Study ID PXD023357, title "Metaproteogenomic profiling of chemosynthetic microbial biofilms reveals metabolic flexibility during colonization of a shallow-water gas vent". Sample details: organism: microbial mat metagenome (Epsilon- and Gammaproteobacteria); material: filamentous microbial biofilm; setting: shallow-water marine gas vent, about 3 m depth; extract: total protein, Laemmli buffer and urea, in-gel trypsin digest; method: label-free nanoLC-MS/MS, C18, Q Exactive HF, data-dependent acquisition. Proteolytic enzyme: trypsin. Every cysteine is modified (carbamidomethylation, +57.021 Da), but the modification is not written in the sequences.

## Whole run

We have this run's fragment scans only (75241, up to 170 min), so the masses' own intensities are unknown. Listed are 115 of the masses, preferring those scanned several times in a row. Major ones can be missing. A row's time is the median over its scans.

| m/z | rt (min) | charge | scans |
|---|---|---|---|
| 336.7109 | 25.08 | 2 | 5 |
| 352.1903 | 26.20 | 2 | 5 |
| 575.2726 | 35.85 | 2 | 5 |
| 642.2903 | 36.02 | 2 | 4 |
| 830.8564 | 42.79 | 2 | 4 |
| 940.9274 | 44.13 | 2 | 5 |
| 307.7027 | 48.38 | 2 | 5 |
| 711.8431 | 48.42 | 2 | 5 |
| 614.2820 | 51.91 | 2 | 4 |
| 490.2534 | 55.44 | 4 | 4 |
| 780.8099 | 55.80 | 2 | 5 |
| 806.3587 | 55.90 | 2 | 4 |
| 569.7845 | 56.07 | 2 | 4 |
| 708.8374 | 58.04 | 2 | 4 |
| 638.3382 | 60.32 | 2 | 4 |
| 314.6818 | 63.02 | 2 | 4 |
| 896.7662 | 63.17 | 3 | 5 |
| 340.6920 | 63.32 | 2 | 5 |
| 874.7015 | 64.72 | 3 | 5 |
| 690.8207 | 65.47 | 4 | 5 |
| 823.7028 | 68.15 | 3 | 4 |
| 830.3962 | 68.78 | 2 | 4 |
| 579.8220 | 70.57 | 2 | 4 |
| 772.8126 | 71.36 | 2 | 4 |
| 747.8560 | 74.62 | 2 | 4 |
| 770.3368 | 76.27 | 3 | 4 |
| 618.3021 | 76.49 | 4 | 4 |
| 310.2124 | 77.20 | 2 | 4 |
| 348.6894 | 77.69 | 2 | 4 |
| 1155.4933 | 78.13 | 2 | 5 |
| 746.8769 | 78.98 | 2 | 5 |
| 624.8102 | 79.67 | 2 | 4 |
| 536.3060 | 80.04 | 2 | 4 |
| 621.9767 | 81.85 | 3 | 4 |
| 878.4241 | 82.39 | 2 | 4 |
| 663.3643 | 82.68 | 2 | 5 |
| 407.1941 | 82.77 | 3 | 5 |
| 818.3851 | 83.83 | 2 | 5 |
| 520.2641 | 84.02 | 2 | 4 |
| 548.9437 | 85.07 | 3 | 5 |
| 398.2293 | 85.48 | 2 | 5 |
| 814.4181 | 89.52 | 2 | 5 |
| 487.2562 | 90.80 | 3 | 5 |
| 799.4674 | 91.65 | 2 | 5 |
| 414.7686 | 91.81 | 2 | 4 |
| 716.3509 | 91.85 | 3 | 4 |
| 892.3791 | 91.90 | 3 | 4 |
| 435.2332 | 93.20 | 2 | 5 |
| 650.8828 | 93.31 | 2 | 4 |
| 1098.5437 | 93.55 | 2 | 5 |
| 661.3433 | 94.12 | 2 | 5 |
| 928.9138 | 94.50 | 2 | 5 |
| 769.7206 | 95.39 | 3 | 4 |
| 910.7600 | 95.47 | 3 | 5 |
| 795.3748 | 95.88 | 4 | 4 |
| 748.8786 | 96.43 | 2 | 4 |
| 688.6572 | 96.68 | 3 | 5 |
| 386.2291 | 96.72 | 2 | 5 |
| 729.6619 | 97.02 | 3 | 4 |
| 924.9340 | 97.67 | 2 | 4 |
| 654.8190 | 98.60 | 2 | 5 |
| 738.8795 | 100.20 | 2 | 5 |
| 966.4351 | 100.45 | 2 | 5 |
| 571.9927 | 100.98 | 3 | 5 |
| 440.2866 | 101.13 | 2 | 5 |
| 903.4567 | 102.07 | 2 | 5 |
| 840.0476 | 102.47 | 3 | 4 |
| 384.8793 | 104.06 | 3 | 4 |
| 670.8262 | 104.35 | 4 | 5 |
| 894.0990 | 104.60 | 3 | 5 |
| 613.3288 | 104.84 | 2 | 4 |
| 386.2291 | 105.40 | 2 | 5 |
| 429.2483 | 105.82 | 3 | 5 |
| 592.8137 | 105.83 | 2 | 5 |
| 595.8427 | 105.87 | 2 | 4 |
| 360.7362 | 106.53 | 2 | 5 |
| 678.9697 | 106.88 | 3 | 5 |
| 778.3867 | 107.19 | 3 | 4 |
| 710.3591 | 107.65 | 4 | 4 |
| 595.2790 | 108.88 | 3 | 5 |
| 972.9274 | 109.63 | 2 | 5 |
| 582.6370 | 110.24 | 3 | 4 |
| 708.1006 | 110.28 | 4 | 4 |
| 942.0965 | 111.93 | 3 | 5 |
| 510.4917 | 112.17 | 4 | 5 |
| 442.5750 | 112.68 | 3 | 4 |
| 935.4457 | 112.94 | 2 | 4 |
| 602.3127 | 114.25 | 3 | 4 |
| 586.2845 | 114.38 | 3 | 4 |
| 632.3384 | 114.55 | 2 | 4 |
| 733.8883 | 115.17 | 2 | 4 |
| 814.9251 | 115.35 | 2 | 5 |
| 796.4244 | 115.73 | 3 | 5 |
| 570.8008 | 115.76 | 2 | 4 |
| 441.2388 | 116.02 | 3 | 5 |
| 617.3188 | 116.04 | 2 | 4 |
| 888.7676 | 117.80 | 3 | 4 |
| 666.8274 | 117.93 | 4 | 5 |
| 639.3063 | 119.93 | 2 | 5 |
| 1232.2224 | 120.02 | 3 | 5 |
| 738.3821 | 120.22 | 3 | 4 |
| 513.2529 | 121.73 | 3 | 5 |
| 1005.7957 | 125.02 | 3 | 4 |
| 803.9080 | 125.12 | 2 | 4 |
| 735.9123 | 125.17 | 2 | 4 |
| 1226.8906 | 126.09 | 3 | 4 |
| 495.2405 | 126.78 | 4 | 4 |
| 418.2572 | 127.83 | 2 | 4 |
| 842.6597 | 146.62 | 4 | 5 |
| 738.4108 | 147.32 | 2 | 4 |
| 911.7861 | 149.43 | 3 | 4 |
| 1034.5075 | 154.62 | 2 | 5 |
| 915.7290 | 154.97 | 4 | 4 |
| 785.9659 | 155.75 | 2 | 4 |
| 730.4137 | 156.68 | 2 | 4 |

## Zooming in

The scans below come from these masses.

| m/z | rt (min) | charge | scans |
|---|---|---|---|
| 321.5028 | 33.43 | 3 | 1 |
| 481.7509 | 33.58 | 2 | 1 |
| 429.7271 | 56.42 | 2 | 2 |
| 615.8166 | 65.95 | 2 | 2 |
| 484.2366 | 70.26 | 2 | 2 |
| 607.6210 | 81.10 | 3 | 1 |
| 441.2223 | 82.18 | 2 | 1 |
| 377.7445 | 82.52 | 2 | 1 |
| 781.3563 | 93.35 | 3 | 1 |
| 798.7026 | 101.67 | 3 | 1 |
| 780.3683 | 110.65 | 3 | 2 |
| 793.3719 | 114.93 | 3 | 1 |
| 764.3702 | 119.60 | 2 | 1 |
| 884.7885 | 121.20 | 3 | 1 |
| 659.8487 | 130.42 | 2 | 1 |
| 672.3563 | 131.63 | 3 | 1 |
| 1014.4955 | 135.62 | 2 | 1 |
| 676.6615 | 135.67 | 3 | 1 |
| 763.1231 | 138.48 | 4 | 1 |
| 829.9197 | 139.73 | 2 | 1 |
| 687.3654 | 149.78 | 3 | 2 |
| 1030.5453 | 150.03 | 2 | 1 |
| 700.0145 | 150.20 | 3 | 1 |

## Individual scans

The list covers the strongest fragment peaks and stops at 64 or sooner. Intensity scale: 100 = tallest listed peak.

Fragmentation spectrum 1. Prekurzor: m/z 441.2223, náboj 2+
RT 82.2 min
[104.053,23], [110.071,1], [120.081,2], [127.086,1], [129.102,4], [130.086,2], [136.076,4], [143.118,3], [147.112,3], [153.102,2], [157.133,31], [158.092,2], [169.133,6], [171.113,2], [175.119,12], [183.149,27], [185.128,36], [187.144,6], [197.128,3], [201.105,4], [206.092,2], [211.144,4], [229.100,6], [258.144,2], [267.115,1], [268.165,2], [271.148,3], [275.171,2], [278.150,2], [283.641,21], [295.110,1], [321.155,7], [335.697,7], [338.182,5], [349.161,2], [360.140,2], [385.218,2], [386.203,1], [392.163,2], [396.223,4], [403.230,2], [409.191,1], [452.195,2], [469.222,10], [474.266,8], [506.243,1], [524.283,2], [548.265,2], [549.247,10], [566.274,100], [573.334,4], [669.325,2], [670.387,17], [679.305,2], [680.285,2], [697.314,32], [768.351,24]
Ion assignments: y1 +R 175.119, y2 +Y 338.182, y3 +M 469.222, y4 +P 566.274, y4(2+) 283.641, y5 +M 697.314, y5(2+) 349.161, y6 +A 768.351, b2 +LA 185.128, y1-NH3 158.092, y2-NH3 321.155, y3-NH3 452.195, y4-H2O 548.265, y4-NH3 549.247, y5-NH3 680.285, a2 157.133, int MP-CO 201.105, int MP 229.100, int MY-CO 267.115, int MY 295.110, int MPM 360.140, int PMY 392.163, immonium M 104.053, immonium Y 136.076
Possible sequences: {"LAMPMYR": "95%"}

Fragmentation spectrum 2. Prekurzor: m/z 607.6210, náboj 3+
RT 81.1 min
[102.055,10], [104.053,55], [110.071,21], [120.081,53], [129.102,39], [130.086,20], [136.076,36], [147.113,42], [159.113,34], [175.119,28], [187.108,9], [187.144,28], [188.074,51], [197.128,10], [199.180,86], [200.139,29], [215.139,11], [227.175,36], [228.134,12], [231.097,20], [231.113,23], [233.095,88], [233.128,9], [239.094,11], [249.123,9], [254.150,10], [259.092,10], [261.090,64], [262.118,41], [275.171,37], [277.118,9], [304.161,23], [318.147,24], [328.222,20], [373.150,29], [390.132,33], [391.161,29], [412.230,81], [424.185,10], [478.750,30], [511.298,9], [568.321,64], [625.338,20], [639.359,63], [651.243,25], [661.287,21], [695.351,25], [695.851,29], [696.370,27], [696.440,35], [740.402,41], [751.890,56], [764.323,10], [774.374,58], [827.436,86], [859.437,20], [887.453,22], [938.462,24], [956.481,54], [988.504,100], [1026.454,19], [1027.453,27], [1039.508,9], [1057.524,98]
Ion assignments: y1 +K 147.113, y3 +GA 275.171, y4 +H 412.230, y5 +V 511.298, y6 +G 568.321, y7 +A 639.359, y8 +T 740.402, y9 +S 827.436, y10 +E 956.481, y11 +T 1057.524, b2 +ME 261.090, b3 +E 390.132, b5 +FN 651.243, b6 +I 764.323, y1-H2O 129.102, y1-NH3 130.086, y2-H2O 200.139, y10-H2O 938.462, y11-H2O 1039.508, a2 233.095, int IT-CO 187.144, int IT-H2O 197.128, int IT 215.139, int NI 228.134, int TE 231.097, int EF-CO 249.123, int EE 259.092, int FN 262.118, int EF 277.118, int EFN-H2O 373.150, int EFN 391.161, immonium E 102.055, immonium M 104.053, immonium H 110.071, immonium F 120.081
Possible sequences: {"MEEFNITESTAGVHGAK": "99%"}

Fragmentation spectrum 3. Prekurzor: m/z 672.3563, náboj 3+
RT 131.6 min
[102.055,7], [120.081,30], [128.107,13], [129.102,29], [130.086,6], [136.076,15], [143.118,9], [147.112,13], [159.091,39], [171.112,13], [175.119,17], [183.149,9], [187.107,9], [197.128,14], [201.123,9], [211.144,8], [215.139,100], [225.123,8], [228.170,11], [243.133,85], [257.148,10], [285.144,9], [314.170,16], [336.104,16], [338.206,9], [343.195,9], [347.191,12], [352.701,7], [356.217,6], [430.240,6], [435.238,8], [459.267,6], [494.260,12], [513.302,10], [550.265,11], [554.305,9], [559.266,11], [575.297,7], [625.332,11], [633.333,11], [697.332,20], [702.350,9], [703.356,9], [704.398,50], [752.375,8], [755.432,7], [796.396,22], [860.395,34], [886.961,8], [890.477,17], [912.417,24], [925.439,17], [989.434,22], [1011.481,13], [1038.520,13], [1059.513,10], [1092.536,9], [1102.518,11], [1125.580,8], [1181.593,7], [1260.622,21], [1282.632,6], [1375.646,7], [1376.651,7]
Ion assignments: y1 +K 147.112, y3 +AE 347.191, y4 +F 494.260, y6 +PL 704.398, y6(2+) 352.701, y7 +W 890.477, y9 +SD 1092.536, y11 +PA 1260.622, y12 +D 1375.646, y13(2+) +K 752.375, y16(2+) +AVV 886.961, b2 +LE 243.133, b3 +A 314.170, b7 755.432, b11 1125.580, y1-H2O 129.102, y1-NH3 130.086, b2-H2O 225.123, a2 215.139, int AV-CO 143.118, int AV 171.112, int PL-CO 183.149, int PL 211.144, int VK 228.170, int VKD 343.195, immonium E 102.055, immonium F 120.081, immonium W 159.091, y12 iso1 1376.651
Possible sequences: {"LEAVVKDPASDWPLFAEK": "99%"}

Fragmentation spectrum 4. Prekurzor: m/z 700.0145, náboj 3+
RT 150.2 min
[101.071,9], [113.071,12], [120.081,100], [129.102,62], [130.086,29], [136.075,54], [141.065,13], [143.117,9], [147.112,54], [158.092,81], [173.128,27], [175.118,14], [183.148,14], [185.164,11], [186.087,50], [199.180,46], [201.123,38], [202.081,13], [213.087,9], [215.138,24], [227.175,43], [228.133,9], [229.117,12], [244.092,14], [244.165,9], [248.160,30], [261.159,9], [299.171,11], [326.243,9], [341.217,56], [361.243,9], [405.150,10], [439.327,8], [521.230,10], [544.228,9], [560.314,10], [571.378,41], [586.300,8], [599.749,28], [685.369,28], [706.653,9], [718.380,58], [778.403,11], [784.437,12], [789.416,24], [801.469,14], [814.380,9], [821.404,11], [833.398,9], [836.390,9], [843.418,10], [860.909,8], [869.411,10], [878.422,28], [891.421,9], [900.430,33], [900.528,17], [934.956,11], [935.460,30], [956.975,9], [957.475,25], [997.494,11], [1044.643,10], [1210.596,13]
Ion assignments: y1 +K 147.112, y2 +T 248.160, y3 +I 361.243, y5 +PI 571.378, y7 +ET 801.469, y13(2+) 778.403, y15(2+) +DE 900.430, y16(2+) +L 956.975, b2 +NA 186.087, b3 +L 299.171, y1-H2O 129.102, y1-NH3 130.086, y7-NH3 784.437, y15-H2O(2+) 891.421, a2 158.092, immonium F 120.081
Possible sequences: {"NALDELDFLEVETPIITK and a calcium ion in place of two protons (+37.947 Da), position not fixed by the fragments": "90%"}

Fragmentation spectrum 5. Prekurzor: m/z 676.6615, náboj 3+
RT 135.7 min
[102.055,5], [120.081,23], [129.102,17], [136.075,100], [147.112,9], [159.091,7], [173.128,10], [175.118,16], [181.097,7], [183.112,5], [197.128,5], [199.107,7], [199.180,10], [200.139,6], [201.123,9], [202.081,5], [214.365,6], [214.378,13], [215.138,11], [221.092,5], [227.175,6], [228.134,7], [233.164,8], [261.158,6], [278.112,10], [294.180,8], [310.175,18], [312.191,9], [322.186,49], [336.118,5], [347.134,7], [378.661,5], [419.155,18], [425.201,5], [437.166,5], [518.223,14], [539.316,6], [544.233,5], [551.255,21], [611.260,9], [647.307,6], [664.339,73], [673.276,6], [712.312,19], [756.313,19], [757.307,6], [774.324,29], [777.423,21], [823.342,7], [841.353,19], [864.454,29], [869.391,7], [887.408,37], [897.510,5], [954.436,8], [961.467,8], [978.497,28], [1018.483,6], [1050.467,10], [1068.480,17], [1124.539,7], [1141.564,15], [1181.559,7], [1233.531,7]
Ion assignments: y1 +K 147.112, y2 +Y 310.175, y3 +D 425.201, y5 +GE 611.260, y6 +T 712.312, y7 +E 841.353, y8 +L 954.436, y9 +N 1068.480, y10 +I 1181.559, b3 +DGY 336.118, b4 +T 437.166, y1-H2O 129.102, y7-H2O 823.342, y9-H2O 1050.467, b4-H2O 419.155, b5-H2O 518.223, int PTL-H2O 294.180, int PTL 312.191, int PTLIN 539.316, immonium E 102.055, immonium Y 136.075
Possible sequences: {"DGYTVPTLINLETGEDYK": "90%"}

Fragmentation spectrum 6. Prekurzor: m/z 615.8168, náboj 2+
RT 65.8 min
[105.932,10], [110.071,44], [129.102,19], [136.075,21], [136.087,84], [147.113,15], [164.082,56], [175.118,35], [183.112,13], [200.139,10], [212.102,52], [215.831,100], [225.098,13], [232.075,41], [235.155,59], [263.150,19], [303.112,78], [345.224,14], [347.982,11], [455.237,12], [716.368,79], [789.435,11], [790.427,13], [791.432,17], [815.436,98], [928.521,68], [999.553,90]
Ion assignments: y1 +R 175.118, y3 +LG 345.224, y6 +NQE 716.368, y7 +V 815.436, y8 +L 928.521, y9 +A 999.553, b2 +AC 232.075, b3 +A 303.112
Possible sequences: {"ACALVNQELGR": "99%"}

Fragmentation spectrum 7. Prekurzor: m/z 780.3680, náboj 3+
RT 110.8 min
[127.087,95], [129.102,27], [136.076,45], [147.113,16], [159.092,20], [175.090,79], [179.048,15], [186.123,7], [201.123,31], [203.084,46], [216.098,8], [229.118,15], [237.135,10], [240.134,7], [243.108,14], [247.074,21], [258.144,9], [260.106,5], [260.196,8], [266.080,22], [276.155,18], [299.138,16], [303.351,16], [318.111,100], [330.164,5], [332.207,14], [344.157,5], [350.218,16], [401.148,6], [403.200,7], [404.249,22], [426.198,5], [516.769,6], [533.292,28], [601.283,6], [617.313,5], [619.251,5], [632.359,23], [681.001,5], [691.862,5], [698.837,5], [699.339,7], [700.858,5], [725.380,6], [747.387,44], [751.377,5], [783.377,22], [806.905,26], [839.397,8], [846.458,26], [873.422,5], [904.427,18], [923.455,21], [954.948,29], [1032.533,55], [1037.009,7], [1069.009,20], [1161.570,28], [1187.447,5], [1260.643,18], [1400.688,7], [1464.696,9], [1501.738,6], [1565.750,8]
Ion assignments: y1 +K 147.113, y2 +E 276.155, y3 +K 404.249, y4 +E 533.292, y5 +V 632.359, y6 +D 747.387, y7 +V 846.458, y8 +W 1032.533, y8(2+) 516.769, y9 +E 1161.570, y10 +V 1260.643, b2 +AM 203.084, y1-H2O 129.102, y2-H2O 258.144, a2 175.090, int LTN(deam) 330.164, immonium W 159.092
Possible sequences: {"AMELTN(deam)QTGMVEWVDVEKEK via the M+1 peak": "80%", "AMELTNQ(deam)TGMVEWVDVEKEK via the M+1 peak": "10%"}

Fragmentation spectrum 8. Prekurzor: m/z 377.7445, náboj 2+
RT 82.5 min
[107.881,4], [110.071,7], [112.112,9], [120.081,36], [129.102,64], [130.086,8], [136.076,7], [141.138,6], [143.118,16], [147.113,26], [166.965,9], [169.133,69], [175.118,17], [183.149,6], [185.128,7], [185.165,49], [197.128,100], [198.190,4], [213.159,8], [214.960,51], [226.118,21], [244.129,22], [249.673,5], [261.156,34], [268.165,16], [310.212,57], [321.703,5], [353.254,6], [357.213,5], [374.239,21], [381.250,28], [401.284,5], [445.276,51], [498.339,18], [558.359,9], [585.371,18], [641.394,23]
Ion assignments: -
Possible sequences: no confident match

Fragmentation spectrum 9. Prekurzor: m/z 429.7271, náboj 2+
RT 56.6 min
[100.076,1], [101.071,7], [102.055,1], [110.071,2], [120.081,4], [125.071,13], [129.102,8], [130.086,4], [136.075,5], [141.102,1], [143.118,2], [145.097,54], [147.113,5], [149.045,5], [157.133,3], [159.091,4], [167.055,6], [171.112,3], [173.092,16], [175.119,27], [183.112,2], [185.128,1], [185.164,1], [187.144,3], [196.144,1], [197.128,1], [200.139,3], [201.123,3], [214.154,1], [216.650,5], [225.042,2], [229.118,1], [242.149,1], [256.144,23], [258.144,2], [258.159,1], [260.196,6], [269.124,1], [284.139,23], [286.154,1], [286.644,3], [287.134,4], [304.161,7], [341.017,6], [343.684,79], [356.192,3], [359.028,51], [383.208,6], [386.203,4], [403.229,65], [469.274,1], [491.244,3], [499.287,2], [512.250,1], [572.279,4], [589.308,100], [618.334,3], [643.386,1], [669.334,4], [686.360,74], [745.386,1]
Ion assignments: y1 +R 175.119, y2 +E 304.161, y3 +V 403.229, y4 +W 589.308, y5 +P 686.360, y5(2+) 343.684, b2 +TA 173.092, y2-H2O 286.154, y2-NH3 287.134, y3-NH3 386.203, y4-NH3 572.279, y4-NH3(2+) 286.644, y5-NH3 669.334, a2 145.097, a3 242.149, int VE-CO 201.123, int VE 229.118, int PW-CO 256.144, int PW 284.139, int PWV 383.208, int PWVE 512.250, immonium E 102.055, immonium W 159.091
Possible sequences: {"TAPWVER": "85%", "another sequence or form": "15%"}

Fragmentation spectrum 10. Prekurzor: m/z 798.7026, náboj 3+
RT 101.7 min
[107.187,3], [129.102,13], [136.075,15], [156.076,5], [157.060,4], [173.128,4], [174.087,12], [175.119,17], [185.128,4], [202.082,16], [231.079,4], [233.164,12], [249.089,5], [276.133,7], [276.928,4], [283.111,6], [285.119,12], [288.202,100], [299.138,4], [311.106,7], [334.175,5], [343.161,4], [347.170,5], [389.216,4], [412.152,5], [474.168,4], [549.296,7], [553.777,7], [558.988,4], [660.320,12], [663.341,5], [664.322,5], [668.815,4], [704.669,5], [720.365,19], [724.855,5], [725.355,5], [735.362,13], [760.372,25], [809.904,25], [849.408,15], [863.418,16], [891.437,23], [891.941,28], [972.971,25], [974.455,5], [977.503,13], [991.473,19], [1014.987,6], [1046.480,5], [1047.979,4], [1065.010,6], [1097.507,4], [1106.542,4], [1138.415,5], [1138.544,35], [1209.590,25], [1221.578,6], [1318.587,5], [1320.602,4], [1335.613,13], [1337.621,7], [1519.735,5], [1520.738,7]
Ion assignments: y1 +R 175.119, y2 +I 288.202, y5 +PYD 663.341, y6 +G 720.365, y7 +E 849.408, y8 +K 977.503, y9 +E 1106.542, y9(2+) 553.777, y10 +D 1221.578, y11 +N 1335.613, y12(2+) +L 724.855, y13 +A 1519.735, y13(2+) 760.372, y14(2+) +V 809.904, y15(2+) +Y 891.437, y16(2+) +Y 972.971, y17(2+) +M(ox) 1046.480, b2 +NS 202.082, y11-NH3 1318.587, b3-H2O 285.119, a2 174.087, int AL 185.128, int TM(ox)-H2O 231.079, int TM(ox) 249.089, int M(ox)Y-CO 283.111, int M(ox)Y 311.106, int YVA 334.175, int LND 343.161, int TM(ox)Y 412.152, int M(ox)YY 474.168, immonium Y 136.075, y12(2+) iso1 725.355, y15(2+) iso1 891.941, y13 iso1 1520.738
Possible sequences: {"NSTM(ox)YYVALNDEKEGPYDIR": "99%"}

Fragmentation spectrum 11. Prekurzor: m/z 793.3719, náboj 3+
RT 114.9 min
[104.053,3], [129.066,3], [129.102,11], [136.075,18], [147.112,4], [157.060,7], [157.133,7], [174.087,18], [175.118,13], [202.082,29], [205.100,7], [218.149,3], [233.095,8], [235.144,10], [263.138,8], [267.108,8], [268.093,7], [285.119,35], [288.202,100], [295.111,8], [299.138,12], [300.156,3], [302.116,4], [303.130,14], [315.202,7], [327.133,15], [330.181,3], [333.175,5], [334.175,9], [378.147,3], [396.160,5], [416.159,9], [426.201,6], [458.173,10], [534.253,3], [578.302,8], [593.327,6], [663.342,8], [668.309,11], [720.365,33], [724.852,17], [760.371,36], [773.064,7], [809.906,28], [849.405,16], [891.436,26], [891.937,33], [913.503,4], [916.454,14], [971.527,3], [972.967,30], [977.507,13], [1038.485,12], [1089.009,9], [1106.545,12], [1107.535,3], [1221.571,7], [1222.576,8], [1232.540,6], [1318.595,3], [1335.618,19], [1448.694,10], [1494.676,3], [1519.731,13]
Relative to scan 10, the neutral mass is about 15.99 Da lighter. The peaks in common include that scan's y10, y11, y12(2+), y13, y13(2+), y14(2+), y15(2+) and y16(2+). Shifted by that mass, divided by the ion's charge: that scan's y17(2+) to 1038.485.
Ion assignments: y1 +R 175.118, y2 +I 288.202, y5 +PYD 663.342, y6 +G 720.365, y7 +E 849.405, y8 +K 977.507, y9 +E 1106.545, y10 +D 1221.571, y11 +N 1335.618, y11(2+) 668.309, y12 +L 1448.694, y12(2+) 724.852, y13 +A 1519.731, y13(2+) 760.371, y14(2+) +V 809.906, y15(2+) +Y 891.436, y16(2+) +Y 972.967, y17(2+) +M 1038.485, y18(2+) +T 1089.009, b2 +NS 202.082, b3 +T 303.130, y11-NH3 1318.595, b3-H2O 285.119, b4-H2O 416.159, a2 174.087, int TM-CO 205.100, int TM 233.095, int YV-CO 235.144, int YV 263.138, int MY 295.111, int YY-CO 299.138, int YY 327.133, int YVA 334.175, int TMY-H2O 378.147, int TMY 396.160, int YYV 426.201, int MYY 458.173, immonium M 104.053, immonium Y 136.075, y15(2+) iso1 891.937, y10 iso1 1222.576
Possible sequences: {"NSTMYYVALNDEKEGPYDIR": "99%"}

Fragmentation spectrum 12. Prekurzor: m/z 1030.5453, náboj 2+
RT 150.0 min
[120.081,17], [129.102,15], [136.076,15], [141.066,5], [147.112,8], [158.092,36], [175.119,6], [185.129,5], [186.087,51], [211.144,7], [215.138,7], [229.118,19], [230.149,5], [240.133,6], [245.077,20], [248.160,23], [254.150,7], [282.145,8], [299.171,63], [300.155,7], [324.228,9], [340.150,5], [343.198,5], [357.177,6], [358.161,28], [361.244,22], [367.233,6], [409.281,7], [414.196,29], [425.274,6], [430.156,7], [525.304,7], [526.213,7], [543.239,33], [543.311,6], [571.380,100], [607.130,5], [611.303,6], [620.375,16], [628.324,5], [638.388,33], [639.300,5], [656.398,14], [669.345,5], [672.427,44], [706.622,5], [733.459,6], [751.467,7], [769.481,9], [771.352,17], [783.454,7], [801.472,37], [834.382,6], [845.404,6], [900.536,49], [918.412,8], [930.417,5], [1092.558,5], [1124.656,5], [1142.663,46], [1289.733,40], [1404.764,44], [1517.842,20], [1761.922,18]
Relative to scan 4, the neutral mass is about 37.95 Da lighter. The peaks in common include scan 4's b2, b3, y1, y2, y3, y5 and y7.
Ion assignments: y1 +K 147.112, y2 +T 248.160, y3 +I 361.244, y5 +PI 571.380, y6 +T 672.427, y7 +E 801.472, y8 +V 900.536, y10 +LE 1142.663, y11 +F 1289.733, y12 +D 1404.764, y13 +L 1517.842, y15 +DE 1761.922, b2 +NA 186.087, b3 +L 299.171, b4 +D 414.196, b5 +E 543.239, b7 +LD 771.352, b8 +F 918.412, y1-H2O 129.102, y2-H2O 230.149, y7-H2O 783.454, y10-H2O 1124.656, b3-NH3 282.145, b5-NH3 526.213, b6-NH3 639.300, a2 158.092, int AL 185.129, int PI 211.144, int IT 215.138, int LD 229.118, int DE 245.077, int ALD 300.155, int PII 324.228, int LDE-H2O 340.150, int LDE 358.161, int TPII 425.274, immonium F 120.081
Possible sequences: {"NALDELDFLEVETPIITK": "99%"}

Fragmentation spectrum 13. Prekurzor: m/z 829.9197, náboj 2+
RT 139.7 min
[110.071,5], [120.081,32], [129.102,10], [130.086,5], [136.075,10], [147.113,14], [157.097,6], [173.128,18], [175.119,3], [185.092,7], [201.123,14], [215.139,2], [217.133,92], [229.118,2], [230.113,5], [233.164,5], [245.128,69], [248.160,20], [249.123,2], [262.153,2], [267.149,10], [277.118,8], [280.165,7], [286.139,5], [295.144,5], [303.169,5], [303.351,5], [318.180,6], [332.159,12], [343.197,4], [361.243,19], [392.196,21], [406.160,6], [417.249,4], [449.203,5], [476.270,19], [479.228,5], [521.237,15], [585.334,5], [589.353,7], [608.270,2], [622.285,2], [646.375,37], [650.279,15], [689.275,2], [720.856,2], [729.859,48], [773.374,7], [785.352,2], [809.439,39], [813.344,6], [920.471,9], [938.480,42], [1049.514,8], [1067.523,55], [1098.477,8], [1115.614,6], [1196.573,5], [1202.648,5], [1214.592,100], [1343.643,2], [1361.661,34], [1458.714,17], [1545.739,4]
Ion assignments: y1 +K 147.113, y2 +T 248.160, y3 +L 361.243, y4 +N(deam) 476.270, y5 +L 589.353, y6 +G 646.375, y7 +Y 809.439, y8 +E 938.480, y9 +E 1067.523, y10 +F 1214.592, y13 +APY 1545.739, y13(2+) 773.374, y1-H2O 129.102, y1-NH3 130.086, y8-H2O 920.471, y9-H2O 1049.514, y10-H2O 1196.573, int LN(deam)-CO 201.123, int LT 215.139, int LN(deam) 229.118, int FE-CO 249.123, int FE 277.118, int GLN(deam) 286.139, int APY 332.159, int FEE 406.160, int YGLN(deam) 449.203, int APYF 479.228, immonium F 120.081, immonium Y 136.075
Possible sequences: {"IAPYFEEYGLN(deam)LTK": "99%"}

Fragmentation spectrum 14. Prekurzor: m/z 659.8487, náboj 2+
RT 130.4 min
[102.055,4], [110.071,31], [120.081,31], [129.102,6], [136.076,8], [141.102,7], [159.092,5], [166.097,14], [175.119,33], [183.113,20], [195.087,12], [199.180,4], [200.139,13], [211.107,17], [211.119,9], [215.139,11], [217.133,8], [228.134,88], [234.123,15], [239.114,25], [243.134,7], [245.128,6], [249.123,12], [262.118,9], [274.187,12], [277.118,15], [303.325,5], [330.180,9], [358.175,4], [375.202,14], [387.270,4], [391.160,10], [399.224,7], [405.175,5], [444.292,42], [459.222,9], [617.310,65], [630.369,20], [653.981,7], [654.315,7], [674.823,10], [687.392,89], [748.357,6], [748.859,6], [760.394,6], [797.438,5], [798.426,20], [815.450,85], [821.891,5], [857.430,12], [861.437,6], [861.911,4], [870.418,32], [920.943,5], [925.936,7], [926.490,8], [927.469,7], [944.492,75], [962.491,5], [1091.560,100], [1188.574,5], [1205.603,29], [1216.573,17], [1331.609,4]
Ion assignments: y1 +R 175.119, y2 +V 274.187, y3 +L 387.270, y4 +G 444.292, y5 +W 630.369, y6 +G 687.392, y7 +Q 815.450, y8 +E 944.492, y9 +F 1091.560, y10 +N 1205.603, b2 +IN 228.134, b3 +F 375.202, y7-NH3 798.426, y8-H2O 926.490, y8-NH3 927.469, y10-NH3 1188.574, b2-NH3 211.107, b3-NH3 358.175, a2 200.139, int NF-CO 234.123, int FE-CO 249.123, int NF 262.118, int FE 277.118, int NFE 391.160, int FEQ 405.175, immonium E 102.055, immonium F 120.081, immonium W 159.092
Possible sequences: {"INFEQGWGLVR": "99%"}

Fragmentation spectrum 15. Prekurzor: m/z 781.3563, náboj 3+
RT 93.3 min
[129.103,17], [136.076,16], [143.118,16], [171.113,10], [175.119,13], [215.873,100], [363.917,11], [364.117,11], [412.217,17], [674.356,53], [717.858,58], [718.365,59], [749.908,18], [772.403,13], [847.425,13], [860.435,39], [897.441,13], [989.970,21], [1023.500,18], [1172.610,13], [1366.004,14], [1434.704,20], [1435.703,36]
Ion assignments: y1 +R 175.119, y6 674.356, y7 +W 860.435, y8 +Y 1023.500, y12 1434.704, y12(2+) 717.858, y17(2+) 989.970, b3 +DTM(ox) 364.117, int PADK 412.217, immonium Y 136.076, y12(2+) iso1 718.365
Possible sequences: {"DTM(ox)GEMQVPADKYWAAQTQR": "90%"}

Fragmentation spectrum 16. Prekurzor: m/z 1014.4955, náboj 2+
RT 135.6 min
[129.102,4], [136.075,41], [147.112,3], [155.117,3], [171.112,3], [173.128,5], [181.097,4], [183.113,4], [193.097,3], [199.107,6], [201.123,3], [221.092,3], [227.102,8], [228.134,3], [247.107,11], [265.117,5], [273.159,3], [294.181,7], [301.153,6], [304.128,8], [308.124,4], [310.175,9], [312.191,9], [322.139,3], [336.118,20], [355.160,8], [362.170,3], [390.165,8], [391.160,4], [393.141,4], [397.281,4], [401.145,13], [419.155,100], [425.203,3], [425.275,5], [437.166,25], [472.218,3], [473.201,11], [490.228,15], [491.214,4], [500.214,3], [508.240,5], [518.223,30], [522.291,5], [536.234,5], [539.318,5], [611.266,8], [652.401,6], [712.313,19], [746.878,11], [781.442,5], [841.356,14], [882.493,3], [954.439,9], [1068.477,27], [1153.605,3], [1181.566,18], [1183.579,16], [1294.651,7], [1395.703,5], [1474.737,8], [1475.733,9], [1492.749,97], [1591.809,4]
The same neutral mass as scan 5, in a different charge state and at about the same time. The peaks in common include scan 5's y2, y3, y5, y6, y7, y8, y9 and y10.
Ion assignments: y1 +K 147.112, y2 +Y 310.175, y3 +D 425.203, y5 +GE 611.266, y6 +T 712.313, y7 +E 841.356, y8 +L 954.439, y9 +N 1068.477, y10 +I 1181.566, y11 +L 1294.651, y12 +T 1395.703, y13 +P 1492.749, y13(2+) 746.878, y14 +V 1591.809, b3 +DGY 336.118, b4 +T 437.166, b5 +V 536.234, b14 1474.737, y1-H2O 129.102, y13-NH3 1475.733, b4-H2O 419.155, b5-H2O 518.223, a3 308.124, a5 508.240, int PT-CO 171.112, int TV-CO 173.128, int PT-H2O 181.097, int TV-H2O 183.113, int GY-CO 193.097, int PT 199.107, int TV 201.123, int GY 221.092, int IN 228.134, int YT-H2O 247.107, int YT 265.117, int PTL-H2O 294.181, int GYT-H2O 304.128, int PTL 312.191, int GYT 322.139, int PTLI 425.275, int PTLIN 539.318, int PTLINL 652.401, immonium Y 136.075
Possible sequences: {"DGYTVPTLINLETGEDYK": "99%"}

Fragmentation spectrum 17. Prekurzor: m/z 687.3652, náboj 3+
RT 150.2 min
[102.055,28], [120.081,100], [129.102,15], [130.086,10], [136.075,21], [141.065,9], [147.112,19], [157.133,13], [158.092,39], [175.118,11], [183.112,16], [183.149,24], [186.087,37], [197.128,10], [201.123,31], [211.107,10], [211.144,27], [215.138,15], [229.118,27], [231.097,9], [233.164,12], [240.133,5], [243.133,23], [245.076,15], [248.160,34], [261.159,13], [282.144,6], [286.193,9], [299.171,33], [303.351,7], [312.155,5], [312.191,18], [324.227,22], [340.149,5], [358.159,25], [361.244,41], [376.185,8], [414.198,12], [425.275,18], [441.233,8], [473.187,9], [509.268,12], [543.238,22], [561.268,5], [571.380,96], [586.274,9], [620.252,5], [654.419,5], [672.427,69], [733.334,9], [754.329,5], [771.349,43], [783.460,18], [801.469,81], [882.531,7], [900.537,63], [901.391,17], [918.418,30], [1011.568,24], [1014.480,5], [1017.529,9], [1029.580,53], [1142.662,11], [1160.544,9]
Same neutral mass as scan 12, at another charge and at about the same time. Shared peaks include that scan's y1, y2, y3, y5, y6, y7, y8 and y10.
Ion assignments: y1 +K 147.112, y2 +T 248.160, y3 +I 361.244, y5 +PI 571.380, y5(2+) 286.193, y6 +T 672.427, y7 +E 801.469, y8 +V 900.537, y9 +E 1029.580, y10 +L 1142.662, b2 +NA 186.087, b3 +L 299.171, b4 +D 414.198, b5 +E 543.238, b7 +LD 771.349, b8 +F 918.418, b10 +LE 1160.544, y1-H2O 129.102, y1-NH3 130.086, y6-H2O 654.419, y7-H2O 783.460, y8-H2O 882.531, y9-H2O 1011.568, b3-NH3 282.144, b7-NH3 754.329, b8-NH3 901.391, b9-NH3 1014.480, a2 158.092, int PI-CO 183.149, int IT-H2O 197.128, int LD-CO 201.123, int PI 211.144, int IT 215.138, int LD 229.118, int ET 231.097, int FL-CO 233.164, int EL 243.133, int DE 245.076, int FL 261.159, int TPI 312.191, int PII 324.227, int LDE-H2O 340.149, int LDE 358.159, int LDF 376.185, int TPII 425.275, int ETPI 441.233, int DELD 473.187, immonium E 102.055, immonium F 120.081
Possible sequences: {"NALDELDFLEVETPIITK": "99%"}

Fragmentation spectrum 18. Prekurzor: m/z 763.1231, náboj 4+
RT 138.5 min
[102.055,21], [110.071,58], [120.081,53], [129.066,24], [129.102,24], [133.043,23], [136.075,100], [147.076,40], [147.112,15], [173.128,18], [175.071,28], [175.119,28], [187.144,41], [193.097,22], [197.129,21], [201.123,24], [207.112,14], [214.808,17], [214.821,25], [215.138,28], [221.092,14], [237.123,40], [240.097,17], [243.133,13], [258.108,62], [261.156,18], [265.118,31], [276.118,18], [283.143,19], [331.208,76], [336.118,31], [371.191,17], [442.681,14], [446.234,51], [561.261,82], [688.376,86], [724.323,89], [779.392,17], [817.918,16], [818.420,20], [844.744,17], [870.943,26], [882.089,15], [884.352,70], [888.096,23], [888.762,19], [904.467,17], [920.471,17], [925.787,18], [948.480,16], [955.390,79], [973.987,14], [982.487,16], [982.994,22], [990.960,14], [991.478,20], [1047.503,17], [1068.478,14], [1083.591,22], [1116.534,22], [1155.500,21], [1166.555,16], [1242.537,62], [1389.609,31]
Ion assignments: y1 +R 175.119, y3 +VG 331.208, y4 +D 446.234, y5 +D 561.261, y6 +Y 724.323, y7 +C 884.352, y7(2+) 442.681, y8 +A 955.390, y9 +I 1068.478, y10 +S 1155.500, y11 +S 1242.537, y12 +F 1389.609, int SS-CO 147.076, int SL-CO 173.128, int SS 175.071, int TL-CO 187.144, int TL-H2O 197.129, int SL 201.123, int TL 215.138, int LE 243.133, immonium E 102.055, immonium H 110.071, immonium F 120.081, immonium C(cam) 133.043, immonium Y 136.075
Possible sequences: {"GSTLESLTHLNVLEYFSSIACYDDVGR via the M+3 peak": "90%"}

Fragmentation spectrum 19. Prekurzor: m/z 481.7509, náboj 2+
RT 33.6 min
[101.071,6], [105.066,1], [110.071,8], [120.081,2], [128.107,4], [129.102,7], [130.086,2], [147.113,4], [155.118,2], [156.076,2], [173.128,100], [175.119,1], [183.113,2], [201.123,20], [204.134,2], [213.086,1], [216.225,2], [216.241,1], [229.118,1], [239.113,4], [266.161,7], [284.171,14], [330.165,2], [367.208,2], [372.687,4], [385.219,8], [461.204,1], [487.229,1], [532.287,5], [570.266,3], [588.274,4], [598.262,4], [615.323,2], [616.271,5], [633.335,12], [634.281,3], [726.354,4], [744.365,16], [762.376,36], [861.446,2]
Ion assignments: y1 +K 147.113, y2 +H 284.171, y3 +T 385.219, y4 +F 532.287, y5 +T 633.335, y6 +E 762.376, y7 +V 861.446, b2 +TV 201.123, b3 +E 330.165, y1-H2O 129.102, y1-NH3 130.086, y2-H2O 266.161, y3-H2O 367.208, y5-H2O 615.323, y6-H2O 744.365, y6-H2O(2+) 372.687, b2-H2O 183.113, a2 173.128, int VE 229.118, int TH 239.113, int TFTH 487.229, immonium H 110.071, immonium F 120.081
Possible sequences: {"TVETFTHK": "99%"}

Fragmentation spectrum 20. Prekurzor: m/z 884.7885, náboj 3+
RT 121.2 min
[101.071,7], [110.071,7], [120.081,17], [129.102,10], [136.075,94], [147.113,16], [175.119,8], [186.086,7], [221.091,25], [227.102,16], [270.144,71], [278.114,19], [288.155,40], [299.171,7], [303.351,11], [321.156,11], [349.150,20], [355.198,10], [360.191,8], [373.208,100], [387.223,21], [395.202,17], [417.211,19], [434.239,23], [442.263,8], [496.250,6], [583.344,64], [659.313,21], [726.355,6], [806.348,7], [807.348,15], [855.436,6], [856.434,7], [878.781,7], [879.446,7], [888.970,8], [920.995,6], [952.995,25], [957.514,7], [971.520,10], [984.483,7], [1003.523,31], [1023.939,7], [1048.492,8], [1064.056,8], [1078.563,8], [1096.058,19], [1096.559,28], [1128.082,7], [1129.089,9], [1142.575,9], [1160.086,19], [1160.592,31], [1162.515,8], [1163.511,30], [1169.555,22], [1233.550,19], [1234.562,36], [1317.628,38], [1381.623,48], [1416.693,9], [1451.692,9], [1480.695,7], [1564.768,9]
Ion assignments: y1 +K 147.113, y3 +PQ(deam) 373.208, y5 +PL 583.344, y8 +NM(ox)I 957.514, y10 +GQ 1142.575, y13 +GDH 1451.692, y13(2+) 726.355, y14 +I 1564.768, y16(2+) +LV 888.970, y18(2+) +GA 952.995, y19(2+) +T 1003.523, y21(2+) +GQ 1096.058, y23(2+) +GA 1160.086, y1-H2O 129.102, y3-H2O 355.198, y18-CH4SO(2+) 920.995, y19-CH4SO(2+) 971.520, y21-CH4SO(2+) 1064.056, p-H2O(3+) 878.781, int GAG 186.086, int GYG 278.114, int GYGA 349.150, immonium Q 101.071, immonium H 110.071, immonium Y 136.075, y21(2+) iso1 1096.559, y23(2+) iso1 1160.592
Possible sequences: {"LGYGAGQTGALVIGDHGQNM(ox)IPLPQ(deam)K": "90%"}

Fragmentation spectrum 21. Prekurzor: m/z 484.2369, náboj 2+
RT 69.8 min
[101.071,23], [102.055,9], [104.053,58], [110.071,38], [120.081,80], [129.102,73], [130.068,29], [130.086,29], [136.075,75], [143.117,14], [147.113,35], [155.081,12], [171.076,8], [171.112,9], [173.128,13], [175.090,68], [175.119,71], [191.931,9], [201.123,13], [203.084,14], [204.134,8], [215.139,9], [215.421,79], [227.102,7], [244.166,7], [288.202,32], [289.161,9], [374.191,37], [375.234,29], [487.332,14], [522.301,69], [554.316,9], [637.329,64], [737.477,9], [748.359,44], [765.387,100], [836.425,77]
Ion assignments: y1 +R 175.119, y2 +L 288.202, y3 +S 375.234, y4 +F 522.301, y5 +D 637.329, y6 +Q 765.387, y7 +A 836.425, b2 +MA 203.084, y6-NH3 748.359, y6-H2O(2+) 374.191, a2 175.090, int SL-CO 173.128, int SL 201.123, immonium Q 101.071, immonium M 104.053, immonium F 120.081
Possible sequences: {"MAQDFSLR": "99%"}

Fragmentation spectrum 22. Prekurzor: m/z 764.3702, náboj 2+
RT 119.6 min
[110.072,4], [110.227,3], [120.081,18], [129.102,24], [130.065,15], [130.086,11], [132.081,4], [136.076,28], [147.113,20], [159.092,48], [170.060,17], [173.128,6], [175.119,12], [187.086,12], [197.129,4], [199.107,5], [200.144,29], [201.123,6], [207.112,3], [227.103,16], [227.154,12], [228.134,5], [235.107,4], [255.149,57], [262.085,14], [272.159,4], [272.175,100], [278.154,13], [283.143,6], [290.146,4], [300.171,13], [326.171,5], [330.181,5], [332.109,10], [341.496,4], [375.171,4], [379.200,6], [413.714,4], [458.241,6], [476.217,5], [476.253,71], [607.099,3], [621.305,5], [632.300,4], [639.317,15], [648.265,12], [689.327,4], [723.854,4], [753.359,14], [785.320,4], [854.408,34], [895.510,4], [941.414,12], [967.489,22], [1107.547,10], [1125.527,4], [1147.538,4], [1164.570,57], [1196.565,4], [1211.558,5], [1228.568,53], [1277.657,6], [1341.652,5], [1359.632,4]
Ion assignments: y1 +K 147.113, y2 +M 278.154, y3 +T 379.200, y4 +P 476.253, y5 +Y 639.317, y6 +N 753.359, y7 +T 854.408, y8 +L 967.489, y11 +GGM(ox) 1228.568, y12 +L 1341.652, b2 +WL 300.171, y1-H2O 129.102, y1-NH3 130.086, y4-H2O 458.241, y5-H2O 621.305, y10-CH4SO 1107.547, y11-CH4SO 1164.570, y12-CH4SO 1277.657, a2 272.175, int PT 199.107, int LGG 228.134, int GGM(ox) 262.085, int LGGM(ox) 375.171, int M(ox)LTN 476.217, immonium Y 136.076, immonium W 159.092
Possible sequences: {"WLGGM(ox)LTNYPTMK": "99%"}

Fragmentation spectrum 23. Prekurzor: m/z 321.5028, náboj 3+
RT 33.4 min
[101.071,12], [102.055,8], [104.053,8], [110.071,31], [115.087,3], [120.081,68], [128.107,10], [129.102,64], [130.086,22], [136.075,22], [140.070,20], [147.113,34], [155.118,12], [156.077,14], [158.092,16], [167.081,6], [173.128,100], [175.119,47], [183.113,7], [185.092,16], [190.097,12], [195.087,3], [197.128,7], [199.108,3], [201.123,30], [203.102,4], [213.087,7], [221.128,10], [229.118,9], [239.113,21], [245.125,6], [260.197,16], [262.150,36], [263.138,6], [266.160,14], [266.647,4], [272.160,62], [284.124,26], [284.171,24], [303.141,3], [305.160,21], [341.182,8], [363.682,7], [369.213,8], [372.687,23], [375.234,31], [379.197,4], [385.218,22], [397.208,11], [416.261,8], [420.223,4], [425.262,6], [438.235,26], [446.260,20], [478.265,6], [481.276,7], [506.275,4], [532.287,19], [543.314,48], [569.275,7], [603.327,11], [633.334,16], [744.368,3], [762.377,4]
The same neutral mass as scan 19, at another charge and at about the same time. Recurring here: scan 19's b2, y1, y2, y3, y4, y5 and y6.
Ion assignments: y1 +K 147.113, y2 +H 284.171, y3 +T 385.218, y4 +F 532.287, y4(2+) 266.647, y5 +T 633.334, y6 +E 762.377, b2 +TV 201.123, y1-H2O 129.102, y1-NH3 130.086, y2-H2O 266.160, y6-H2O 744.368, y6-H2O(2+) 372.687, b2-H2O 183.113, a2 173.128, immonium E 102.055, immonium H 110.071, immonium F 120.081
Possible sequences: {"TVETFTHK": "99%"}

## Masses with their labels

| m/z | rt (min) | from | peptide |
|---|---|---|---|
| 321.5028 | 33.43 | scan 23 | TVETFTHK |
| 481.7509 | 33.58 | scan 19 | TVETFTHK |
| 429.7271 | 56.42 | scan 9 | TAPWVER |
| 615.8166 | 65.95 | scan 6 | ACALVNQELGR |
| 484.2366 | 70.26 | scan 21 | MAQDFSLR |
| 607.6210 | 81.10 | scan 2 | MEEFNITESTAGVHGAK |
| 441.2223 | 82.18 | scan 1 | LAMPMYR |
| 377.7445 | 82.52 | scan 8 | unknown |
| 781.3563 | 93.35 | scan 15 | DTM(ox)GEMQVPADKYWAAQTQR |
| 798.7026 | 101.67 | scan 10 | NSTM(ox)YYVALNDEKEGPYDIR |
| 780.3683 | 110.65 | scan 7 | AMELTN(deam)QTGMVEWVDVEKEK via the M+1 peak (uncertain) |
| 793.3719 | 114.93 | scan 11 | NSTMYYVALNDEKEGPYDIR |
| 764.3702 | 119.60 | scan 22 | WLGGM(ox)LTNYPTMK |
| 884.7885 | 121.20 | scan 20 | LGYGAGQTGALVIGDHGQNM(ox)IPLPQ(deam)K |
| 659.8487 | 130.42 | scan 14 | INFEQGWGLVR |
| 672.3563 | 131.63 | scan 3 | LEAVVKDPASDWPLFAEK |
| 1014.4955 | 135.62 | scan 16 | DGYTVPTLINLETGEDYK |
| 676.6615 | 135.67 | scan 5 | DGYTVPTLINLETGEDYK |
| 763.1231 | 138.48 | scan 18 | GSTLESLTHLNVLEYFSSIACYDDVGR via the M+3 peak |
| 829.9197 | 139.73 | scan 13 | IAPYFEEYGLN(deam)LTK |
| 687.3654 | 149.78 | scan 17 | NALDELDFLEVETPIITK |
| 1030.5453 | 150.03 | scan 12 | NALDELDFLEVETPIITK |
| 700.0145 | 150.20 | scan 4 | NALDELDFLEVETPIITK, carrying a calcium ion in place of two protons (+37.947 Da) at an undetermined site |